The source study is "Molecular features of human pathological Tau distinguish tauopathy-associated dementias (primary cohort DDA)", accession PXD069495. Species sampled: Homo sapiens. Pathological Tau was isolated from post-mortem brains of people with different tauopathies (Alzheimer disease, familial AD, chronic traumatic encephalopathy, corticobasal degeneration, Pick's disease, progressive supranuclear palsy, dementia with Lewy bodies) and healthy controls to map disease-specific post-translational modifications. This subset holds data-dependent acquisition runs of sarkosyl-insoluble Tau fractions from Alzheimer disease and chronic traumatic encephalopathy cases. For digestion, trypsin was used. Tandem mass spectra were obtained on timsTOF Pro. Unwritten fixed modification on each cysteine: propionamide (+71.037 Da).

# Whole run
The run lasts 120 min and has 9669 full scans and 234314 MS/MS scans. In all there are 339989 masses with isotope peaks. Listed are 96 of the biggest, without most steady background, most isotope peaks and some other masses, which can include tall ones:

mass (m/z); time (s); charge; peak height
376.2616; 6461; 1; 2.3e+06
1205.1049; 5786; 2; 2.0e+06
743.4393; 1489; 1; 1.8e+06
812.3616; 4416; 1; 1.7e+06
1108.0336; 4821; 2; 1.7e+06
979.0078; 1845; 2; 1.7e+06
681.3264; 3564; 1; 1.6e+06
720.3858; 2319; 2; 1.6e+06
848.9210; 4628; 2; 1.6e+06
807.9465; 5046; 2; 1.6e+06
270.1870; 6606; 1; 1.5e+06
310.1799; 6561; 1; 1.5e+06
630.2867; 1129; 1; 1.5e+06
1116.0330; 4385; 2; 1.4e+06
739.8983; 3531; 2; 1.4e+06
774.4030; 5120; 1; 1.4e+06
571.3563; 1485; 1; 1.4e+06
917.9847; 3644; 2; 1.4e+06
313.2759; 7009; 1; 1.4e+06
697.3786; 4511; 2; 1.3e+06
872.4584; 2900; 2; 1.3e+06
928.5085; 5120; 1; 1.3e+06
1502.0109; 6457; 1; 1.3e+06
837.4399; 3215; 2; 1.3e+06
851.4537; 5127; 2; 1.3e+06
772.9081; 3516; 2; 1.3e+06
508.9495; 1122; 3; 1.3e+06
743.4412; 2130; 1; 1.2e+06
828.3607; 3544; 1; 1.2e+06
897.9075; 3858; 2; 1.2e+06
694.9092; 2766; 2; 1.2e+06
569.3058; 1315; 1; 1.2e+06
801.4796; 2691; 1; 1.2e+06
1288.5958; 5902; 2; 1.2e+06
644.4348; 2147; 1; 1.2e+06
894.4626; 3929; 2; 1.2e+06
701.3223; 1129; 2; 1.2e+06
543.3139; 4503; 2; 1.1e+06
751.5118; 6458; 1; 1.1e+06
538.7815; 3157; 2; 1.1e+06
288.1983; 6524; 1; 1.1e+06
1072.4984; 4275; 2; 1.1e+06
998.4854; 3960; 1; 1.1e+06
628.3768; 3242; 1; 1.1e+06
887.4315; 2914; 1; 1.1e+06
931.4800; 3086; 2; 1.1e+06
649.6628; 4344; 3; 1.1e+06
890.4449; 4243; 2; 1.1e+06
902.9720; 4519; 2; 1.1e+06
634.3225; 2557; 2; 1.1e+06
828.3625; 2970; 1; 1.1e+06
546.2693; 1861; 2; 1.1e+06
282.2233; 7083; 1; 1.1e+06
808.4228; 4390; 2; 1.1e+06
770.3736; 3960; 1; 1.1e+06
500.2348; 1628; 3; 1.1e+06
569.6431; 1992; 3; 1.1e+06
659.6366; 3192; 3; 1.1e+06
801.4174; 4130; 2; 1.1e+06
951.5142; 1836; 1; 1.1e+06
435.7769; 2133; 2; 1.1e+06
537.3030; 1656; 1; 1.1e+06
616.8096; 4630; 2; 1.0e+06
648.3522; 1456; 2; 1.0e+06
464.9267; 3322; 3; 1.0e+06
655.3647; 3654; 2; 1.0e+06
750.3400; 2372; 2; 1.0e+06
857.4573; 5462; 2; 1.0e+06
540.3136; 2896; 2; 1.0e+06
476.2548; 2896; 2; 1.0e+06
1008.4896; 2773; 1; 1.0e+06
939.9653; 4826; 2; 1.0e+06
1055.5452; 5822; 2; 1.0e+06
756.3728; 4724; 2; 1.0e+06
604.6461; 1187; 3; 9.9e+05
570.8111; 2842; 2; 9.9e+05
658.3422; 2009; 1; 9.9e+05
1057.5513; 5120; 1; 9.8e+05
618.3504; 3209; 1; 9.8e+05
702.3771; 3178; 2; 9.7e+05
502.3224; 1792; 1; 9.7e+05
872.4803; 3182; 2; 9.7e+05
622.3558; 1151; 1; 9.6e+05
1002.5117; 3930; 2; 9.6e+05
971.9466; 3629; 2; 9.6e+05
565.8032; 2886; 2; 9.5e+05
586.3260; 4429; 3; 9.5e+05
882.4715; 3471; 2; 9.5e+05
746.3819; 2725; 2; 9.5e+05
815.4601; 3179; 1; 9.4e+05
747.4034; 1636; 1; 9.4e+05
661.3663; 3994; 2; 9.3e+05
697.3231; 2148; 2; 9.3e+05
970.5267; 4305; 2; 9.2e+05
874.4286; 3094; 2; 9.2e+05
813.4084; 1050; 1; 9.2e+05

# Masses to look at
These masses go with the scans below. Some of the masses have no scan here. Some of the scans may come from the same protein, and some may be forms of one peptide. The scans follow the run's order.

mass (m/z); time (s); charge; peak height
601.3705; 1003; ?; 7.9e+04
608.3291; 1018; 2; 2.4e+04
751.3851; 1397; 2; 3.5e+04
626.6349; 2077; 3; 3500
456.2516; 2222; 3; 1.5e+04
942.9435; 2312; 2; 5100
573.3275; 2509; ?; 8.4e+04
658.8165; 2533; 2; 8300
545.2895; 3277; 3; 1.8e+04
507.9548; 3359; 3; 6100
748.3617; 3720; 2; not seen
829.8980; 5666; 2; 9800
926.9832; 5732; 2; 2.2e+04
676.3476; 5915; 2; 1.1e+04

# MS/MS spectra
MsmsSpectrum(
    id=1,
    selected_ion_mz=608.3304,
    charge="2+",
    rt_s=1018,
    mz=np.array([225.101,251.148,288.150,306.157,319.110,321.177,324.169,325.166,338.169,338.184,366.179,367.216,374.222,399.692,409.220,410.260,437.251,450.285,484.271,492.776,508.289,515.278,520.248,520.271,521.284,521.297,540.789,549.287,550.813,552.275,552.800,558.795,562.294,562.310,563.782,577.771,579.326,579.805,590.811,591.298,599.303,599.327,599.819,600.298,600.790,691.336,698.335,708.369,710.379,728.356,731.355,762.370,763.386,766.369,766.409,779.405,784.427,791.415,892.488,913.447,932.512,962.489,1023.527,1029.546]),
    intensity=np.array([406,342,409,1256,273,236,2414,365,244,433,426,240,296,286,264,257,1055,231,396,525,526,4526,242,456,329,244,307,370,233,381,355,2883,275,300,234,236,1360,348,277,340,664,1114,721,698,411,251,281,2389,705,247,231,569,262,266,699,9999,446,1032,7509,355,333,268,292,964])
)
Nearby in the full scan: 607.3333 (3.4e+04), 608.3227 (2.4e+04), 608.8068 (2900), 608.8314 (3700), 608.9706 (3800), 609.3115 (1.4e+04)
What it could be:
1. VSHLESM(+15.99)LRK (prob. 98%)
Protein: Signal-induced proliferation-associated protein 1 (SIPA1, Q96FS4)
Labelled peaks:
306.157 b3-H2O
324.169 b3
338.184 internal SHL
437.251 b4
515.278 y8 2+
558.795 y9 2+
599.327 p-H2O 2+
599.819 p-NH3 2+
762.370 y6-NH3
779.405 y6
892.488 y7
913.447 b8
1029.546 y8

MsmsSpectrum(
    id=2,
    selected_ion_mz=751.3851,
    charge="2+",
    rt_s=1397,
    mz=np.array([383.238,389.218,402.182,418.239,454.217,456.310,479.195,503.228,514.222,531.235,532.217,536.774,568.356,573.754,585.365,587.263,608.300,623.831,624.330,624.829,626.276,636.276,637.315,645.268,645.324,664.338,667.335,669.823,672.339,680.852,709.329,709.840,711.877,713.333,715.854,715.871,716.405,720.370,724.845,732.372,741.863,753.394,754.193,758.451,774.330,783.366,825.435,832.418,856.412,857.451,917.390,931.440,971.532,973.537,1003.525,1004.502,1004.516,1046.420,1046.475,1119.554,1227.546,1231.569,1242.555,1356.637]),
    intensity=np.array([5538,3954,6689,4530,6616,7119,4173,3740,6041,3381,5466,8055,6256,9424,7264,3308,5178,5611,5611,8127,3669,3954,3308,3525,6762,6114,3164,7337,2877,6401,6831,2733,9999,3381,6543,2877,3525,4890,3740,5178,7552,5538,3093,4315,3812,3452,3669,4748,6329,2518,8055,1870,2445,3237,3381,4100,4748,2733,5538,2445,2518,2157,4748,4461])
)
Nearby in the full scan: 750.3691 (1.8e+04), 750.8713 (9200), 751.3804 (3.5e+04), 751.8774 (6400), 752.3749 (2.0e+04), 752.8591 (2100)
What it could be:
1. AAMQEKEEEPVIK (prob. 99%)
Protein: Autophagy-related protein 2 homolog B (ATG2B, Q96BY7)
Labelled peaks:
402.182 b4
456.310 y4
585.365 y5
669.823 b12-NH3 2+
715.871 y12 2+
825.435 y7-H2O
917.390 b8
971.532 y8
1046.420 b9
1242.555 b11

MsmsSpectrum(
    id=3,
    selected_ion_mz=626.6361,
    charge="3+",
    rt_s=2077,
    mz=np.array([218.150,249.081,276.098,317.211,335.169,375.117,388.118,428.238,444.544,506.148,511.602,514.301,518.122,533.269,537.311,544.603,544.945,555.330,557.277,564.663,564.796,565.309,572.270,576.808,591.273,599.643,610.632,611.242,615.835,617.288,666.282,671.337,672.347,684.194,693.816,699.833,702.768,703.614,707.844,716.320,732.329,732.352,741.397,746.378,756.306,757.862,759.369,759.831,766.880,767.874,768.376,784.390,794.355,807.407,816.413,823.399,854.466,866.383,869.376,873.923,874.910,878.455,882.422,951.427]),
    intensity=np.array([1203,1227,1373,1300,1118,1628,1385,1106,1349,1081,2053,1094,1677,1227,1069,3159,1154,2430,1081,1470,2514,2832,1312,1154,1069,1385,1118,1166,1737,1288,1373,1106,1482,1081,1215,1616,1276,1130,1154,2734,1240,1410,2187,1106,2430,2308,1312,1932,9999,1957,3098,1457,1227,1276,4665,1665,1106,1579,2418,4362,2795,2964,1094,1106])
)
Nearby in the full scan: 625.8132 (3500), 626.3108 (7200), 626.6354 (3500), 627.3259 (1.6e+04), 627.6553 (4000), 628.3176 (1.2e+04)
What it could be:
1. MDVCETHLHWHTVAK (prob. 99%)
Protein: Amyloid-beta precursor protein (APP, P05067)
Labelled peaks:
218.150 y2
537.311 y5-H2O
555.330 y5
564.796 y9 2+
671.337 y11-NH3 2+
741.397 y6
757.862 y12-H2O 2+
766.880 y12 2+
807.407 y13-H2O 2+
816.413 y13 2+
866.383 b14 2+
873.923 y14 2+
878.455 y7

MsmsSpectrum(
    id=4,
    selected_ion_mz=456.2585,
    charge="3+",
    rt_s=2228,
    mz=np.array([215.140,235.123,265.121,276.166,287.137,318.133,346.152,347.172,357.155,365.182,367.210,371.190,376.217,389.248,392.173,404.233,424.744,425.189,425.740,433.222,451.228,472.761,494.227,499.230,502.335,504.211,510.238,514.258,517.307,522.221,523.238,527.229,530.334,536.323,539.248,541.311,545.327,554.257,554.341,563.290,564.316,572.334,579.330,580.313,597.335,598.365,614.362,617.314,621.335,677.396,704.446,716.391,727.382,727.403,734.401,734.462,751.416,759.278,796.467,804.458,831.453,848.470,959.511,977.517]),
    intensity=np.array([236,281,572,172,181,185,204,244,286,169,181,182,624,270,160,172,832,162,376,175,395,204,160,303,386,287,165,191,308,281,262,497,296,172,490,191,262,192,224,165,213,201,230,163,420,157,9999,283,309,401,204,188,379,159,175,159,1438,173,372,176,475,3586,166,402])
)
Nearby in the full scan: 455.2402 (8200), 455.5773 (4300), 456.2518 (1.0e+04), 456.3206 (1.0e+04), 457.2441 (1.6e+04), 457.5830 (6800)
What it could be:
1. IIYEPHPQLTR (prob. 99%)
Protein: Autophagy-related protein 2 homolog B (ATG2B, Q96BY7)
Labelled peaks:
215.140 internal LT
276.166 y2
367.210 y6-H2O 2+
376.217 y6 2+
389.248 y3
424.744 y7 2+
517.307 y4
597.335 y5-NH3
614.362 y5
734.401 y6-NH3
751.416 y6
831.453 y7-NH3
848.470 y7
959.511 y8-H2O
977.517 y8

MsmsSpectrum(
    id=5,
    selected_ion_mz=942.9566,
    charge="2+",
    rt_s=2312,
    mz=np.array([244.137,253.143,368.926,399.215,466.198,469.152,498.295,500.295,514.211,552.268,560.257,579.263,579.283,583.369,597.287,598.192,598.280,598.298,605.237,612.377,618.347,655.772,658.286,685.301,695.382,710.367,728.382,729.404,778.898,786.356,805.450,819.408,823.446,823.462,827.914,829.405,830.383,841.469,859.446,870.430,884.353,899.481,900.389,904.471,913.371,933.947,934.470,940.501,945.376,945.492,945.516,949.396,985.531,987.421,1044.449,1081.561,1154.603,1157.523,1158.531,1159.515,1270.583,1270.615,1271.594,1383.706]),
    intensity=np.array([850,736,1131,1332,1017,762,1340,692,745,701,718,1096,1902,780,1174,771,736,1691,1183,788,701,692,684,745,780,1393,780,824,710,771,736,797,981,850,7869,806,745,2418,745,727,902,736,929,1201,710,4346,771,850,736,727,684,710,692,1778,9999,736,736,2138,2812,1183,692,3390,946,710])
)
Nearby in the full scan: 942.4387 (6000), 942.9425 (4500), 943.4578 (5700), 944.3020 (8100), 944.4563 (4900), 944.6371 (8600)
What it could be:
1. ETPSSILLGSNQGSDHSR (prob. 99%)
Protein: MYND-type zinc finger-containing chromatin reader ZMYND8 (ZMYND8, Q9ULU4)
Labelled peaks:
244.137 y2-H2O
399.215 y3
498.295 internal PSSIL
514.211 y10-NH3 2+
579.263 y11 2+
597.287 b6-H2O
658.286 y6
710.367 b7-H2O
728.382 b7
786.356 y7
819.408 y16-NH3 2+
823.462 b8-H2O
827.914 y16 2+
841.469 b8
900.389 y8
933.947 p-H2O 2+
985.531 b10
987.421 y9
1044.449 y10
1081.561 b11-H2O
1157.523 y11
1158.531 y11 isotope
1270.615 y12
1383.706 y13

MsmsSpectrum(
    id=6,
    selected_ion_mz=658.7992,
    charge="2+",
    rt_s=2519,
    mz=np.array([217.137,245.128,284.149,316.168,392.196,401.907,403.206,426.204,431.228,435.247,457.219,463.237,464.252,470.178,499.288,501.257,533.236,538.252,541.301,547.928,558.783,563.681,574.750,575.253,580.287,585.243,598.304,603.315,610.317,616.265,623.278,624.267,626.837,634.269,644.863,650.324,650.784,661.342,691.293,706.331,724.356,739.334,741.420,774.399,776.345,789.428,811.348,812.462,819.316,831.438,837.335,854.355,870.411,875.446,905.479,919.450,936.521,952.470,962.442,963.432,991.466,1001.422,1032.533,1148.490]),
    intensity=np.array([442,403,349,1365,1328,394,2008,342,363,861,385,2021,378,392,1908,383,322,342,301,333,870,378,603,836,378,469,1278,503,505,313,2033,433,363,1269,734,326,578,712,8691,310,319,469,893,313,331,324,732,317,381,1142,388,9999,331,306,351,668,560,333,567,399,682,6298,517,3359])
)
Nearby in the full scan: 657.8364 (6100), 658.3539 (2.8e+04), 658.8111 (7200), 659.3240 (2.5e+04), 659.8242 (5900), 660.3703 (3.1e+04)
What it could be:
1. APFFYGGCGGNR (prob. 99%)
Protein: Amyloid-beta precursor protein (APP, P05067)
Labelled peaks:
245.128 internal PF
316.168 b3
392.196 internal PFF
403.206 y4
463.237 b4
574.750 y10 2+
575.253 y10 2+ isotope
623.278 y11 2+
634.269 y6
691.293 y7
837.335 y8-NH3
854.355 y8
1001.422 y9
1148.490 y10

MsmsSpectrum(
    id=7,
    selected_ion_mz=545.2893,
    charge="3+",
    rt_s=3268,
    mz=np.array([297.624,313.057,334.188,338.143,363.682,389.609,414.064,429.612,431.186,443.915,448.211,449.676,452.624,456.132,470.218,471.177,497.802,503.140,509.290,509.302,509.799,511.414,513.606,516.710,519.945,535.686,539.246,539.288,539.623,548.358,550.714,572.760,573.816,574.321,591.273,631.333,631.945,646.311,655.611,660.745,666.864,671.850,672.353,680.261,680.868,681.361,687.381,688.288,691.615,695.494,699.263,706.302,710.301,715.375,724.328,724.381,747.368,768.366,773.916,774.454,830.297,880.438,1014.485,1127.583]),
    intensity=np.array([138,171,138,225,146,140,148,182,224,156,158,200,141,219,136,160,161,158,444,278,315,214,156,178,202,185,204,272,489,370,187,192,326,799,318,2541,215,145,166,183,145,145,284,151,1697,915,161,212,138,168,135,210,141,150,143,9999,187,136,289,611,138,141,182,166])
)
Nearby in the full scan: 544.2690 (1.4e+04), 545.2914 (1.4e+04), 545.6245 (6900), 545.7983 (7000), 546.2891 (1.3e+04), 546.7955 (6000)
What it could be:
1. SVSVDESRPELIFR (prob. 99%)
Protein: Autophagy-related protein 2 homolog B (ATG2B, Q96BY7)
Labelled peaks:
509.290 y8 2+
539.288 p-H2O 3+
539.623 p-NH3 3+
548.358 y4
573.816 y9 2+
631.333 y10 2+
672.353 y11-NH3 2+
680.868 y11 2+
715.375 y12-H2O 2+
724.381 y12 2+
773.916 y13 2+
774.454 y6

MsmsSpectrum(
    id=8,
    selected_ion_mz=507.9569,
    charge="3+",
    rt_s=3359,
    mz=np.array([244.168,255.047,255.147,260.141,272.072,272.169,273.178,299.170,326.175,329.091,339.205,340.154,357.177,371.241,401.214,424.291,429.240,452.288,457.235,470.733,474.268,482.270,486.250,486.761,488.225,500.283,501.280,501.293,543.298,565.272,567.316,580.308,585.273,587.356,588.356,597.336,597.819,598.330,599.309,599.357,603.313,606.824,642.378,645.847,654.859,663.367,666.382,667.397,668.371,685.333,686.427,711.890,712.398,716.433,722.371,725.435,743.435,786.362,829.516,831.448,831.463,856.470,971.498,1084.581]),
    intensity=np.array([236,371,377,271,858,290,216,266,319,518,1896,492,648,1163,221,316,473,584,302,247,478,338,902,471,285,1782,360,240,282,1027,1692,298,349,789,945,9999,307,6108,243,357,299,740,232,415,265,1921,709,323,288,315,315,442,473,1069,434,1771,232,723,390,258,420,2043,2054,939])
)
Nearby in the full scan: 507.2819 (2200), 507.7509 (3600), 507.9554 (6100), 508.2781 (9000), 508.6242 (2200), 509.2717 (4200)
What it could be:
1. VPLQIDMKPEVPR (prob. 99%)
Protein: La-related protein 1 (LARP1, Q6PKG0)
Labelled peaks:
255.147 y2-NH3
260.141 internal MK
272.169 y2
299.170 y5 2+
339.205 internal PLQ
357.177 internal QID
371.241 y3
452.288 internal PLQI
482.270 y4-H2O
486.250 y8 2+
500.283 y4
567.316 internal PLQID
580.308 y5-NH3
597.336 y5
597.819 y10-H2O 2+
606.824 y10 2+
654.859 y11-NH3 2+
663.367 y11 2+
666.382 b6
711.890 y12 2+
712.398 y12 2+ isotope
725.435 y6
856.470 y7
971.498 y8
1084.581 y9

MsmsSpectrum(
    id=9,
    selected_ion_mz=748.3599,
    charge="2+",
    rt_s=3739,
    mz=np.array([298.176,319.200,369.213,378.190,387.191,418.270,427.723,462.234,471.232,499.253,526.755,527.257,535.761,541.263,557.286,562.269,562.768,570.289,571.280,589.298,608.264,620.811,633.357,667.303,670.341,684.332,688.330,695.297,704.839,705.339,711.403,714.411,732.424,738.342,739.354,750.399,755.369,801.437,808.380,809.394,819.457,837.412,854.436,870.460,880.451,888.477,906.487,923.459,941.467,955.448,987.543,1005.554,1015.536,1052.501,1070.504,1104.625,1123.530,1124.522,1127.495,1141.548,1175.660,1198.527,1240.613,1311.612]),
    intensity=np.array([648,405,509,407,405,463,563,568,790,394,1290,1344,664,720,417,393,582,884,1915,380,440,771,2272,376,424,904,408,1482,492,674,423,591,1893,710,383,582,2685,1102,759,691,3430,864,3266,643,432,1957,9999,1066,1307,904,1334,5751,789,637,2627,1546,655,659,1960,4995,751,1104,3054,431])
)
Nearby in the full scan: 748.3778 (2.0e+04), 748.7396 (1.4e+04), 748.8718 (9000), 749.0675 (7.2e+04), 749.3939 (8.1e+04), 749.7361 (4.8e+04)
What it could be:
1. SPLAGDFISMQCR (prob. 90%)
Protein: Actin-like protein 6B (ACTL6B, O94805)
Labelled peaks:
298.176 b3
369.213 b4
541.263 b6
608.264 y4
688.330 b7
695.297 y5
704.839 y12 2+
705.339 y12 2+ isotope
739.354 p-H2O 2+
808.380 y6
955.448 y7
1127.495 y9
1198.527 y10
1311.612 y11

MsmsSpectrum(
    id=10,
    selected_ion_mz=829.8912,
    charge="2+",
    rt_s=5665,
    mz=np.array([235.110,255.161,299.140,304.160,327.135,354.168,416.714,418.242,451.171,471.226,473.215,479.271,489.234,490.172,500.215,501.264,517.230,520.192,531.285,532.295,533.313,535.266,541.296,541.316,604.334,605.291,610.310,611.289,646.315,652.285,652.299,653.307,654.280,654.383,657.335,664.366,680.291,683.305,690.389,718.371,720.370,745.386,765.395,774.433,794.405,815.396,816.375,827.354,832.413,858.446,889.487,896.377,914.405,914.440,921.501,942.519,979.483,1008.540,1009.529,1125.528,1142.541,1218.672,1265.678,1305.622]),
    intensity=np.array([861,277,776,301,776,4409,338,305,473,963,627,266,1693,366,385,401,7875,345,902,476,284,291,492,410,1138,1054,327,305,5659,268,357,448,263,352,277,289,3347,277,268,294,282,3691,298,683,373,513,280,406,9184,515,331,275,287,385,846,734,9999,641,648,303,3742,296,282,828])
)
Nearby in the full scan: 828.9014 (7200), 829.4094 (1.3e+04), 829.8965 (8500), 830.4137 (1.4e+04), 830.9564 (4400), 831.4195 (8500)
What it could be:
1. (-17.03)-QIEYYFSVDNLER (prob. 99%)
Protein: La-related protein 1 (LARP1, Q6PKG0)
Labelled peaks:
235.110 internal FS
299.140 internal YY-CO
304.160 y2
327.135 internal YY
354.168 b3
416.714 y7 2+
489.234 a4
517.230 b4
531.285 y4
646.315 y5
652.299 a5
653.307 y10 2+
680.291 b5
745.386 y6
815.396 y7-NH3
827.354 b6
832.413 y7
896.377 b7-H2O
914.405 b7
979.483 y8
1125.528 y9-NH3
1142.541 y9
1305.622 y10
Probably co-isolated: IAAADYIPTVEDILR, charge 2, m/z 830.45; its peaks: b6 605.291, b7 718.371, y8 942.519, y10 1218.672

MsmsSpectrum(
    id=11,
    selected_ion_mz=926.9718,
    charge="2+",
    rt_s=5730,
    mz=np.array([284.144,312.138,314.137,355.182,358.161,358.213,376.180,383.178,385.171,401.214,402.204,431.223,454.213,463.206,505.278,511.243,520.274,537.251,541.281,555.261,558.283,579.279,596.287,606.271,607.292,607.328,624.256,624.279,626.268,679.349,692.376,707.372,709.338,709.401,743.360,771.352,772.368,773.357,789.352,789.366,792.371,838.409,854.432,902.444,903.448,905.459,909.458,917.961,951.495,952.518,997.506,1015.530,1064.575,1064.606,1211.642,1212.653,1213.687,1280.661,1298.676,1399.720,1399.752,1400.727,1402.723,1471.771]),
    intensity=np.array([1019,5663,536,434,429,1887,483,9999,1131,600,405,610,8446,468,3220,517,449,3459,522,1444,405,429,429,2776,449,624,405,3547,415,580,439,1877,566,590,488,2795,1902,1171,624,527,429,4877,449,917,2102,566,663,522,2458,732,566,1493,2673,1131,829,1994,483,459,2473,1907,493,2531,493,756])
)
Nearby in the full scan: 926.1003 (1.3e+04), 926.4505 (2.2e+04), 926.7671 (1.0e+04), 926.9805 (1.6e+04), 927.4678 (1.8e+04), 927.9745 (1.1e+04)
What it could be:
1. WILHNCIIYNGGNHK (prob. 60%)
Protein: MYND-type zinc finger-containing chromatin reader ZMYND8 (ZMYND8, Q9ULU4), if the peptide is right
Labelled peaks:
789.366 y7
838.409 b6
902.444 y8
917.961 p-H2O 2+
951.495 b7
1015.530 y9
1064.575 b8

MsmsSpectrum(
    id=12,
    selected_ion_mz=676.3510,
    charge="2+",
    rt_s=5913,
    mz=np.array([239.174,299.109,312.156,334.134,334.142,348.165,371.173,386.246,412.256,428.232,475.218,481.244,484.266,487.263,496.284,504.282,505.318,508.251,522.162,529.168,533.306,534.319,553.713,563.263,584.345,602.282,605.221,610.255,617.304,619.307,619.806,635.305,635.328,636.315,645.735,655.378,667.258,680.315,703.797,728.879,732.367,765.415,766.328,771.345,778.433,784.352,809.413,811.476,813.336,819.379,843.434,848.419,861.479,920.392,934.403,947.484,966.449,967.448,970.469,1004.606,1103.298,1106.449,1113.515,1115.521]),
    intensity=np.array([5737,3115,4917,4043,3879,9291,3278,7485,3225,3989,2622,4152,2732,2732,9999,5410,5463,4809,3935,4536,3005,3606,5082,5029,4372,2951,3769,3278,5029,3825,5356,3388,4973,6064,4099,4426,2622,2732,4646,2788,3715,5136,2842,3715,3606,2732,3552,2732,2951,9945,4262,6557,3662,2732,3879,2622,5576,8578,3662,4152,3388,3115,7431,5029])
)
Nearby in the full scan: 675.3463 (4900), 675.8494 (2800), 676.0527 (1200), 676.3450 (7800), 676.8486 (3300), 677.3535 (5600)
What it could be:
1. (+26.02)-LVFFAEDVGSNK (prob. 85%)
Protein: Amyloid-beta precursor protein (APP, P05067)
Labelled peaks:
239.174 b2
386.246 b3
475.218 y9-NH3 2+
504.282 y5
505.318 a4
533.306 b4
602.282 y6-NH3
619.307 y6
819.379 y8
848.419 b7
947.484 b8
966.449 y9
1113.515 y10

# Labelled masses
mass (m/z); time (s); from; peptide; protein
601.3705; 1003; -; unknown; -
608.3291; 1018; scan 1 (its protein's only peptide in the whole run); VSHLESM(+15.99)LRK; SIPA1 (rests on one peptide)
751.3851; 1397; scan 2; AAMQEKEEEPVIK; ATG2B
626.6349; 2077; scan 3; MDVCETHLHWHTVAK; APP
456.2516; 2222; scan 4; IIYEPHPQLTR; ATG2B
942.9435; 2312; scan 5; ETPSSILLGSNQGSDHSR; ZMYND8
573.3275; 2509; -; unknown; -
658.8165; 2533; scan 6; APFFYGGCGGNR; APP
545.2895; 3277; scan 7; SVSVDESRPELIFR; ATG2B
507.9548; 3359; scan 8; VPLQIDMKPEVPR; LARP1
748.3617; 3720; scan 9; SPLAGDFISMQCR; ACTL6B
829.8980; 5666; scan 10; (-17.03)-QIEYYFSVDNLER; LARP1
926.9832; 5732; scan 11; WILHNCIIYNGGNHK (uncertain); ZMYND8, if the peptide is right
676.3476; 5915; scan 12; (+26.02)-LVFFAEDVGSNK; APP

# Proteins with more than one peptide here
- Scans 2, 4 and 7: 3 peptides of Autophagy-related protein 2 homolog B (ATG2B, Q96BY7). These scans cover residues 262-272, 495-508 and 1499-1511 of its 2078 residues.
- Scans 3, 6 and 12: 3 peptides of Amyloid-beta precursor protein (APP, P05067). These scans cover residues 141-155, 317-328 and 688-699 of its 770 residues.
- Scans 8 and 10: 2 peptides of La-related protein 1 (LARP1, Q6PKG0). These scans cover residues 253-265 and 410-422 of its 1096 residues.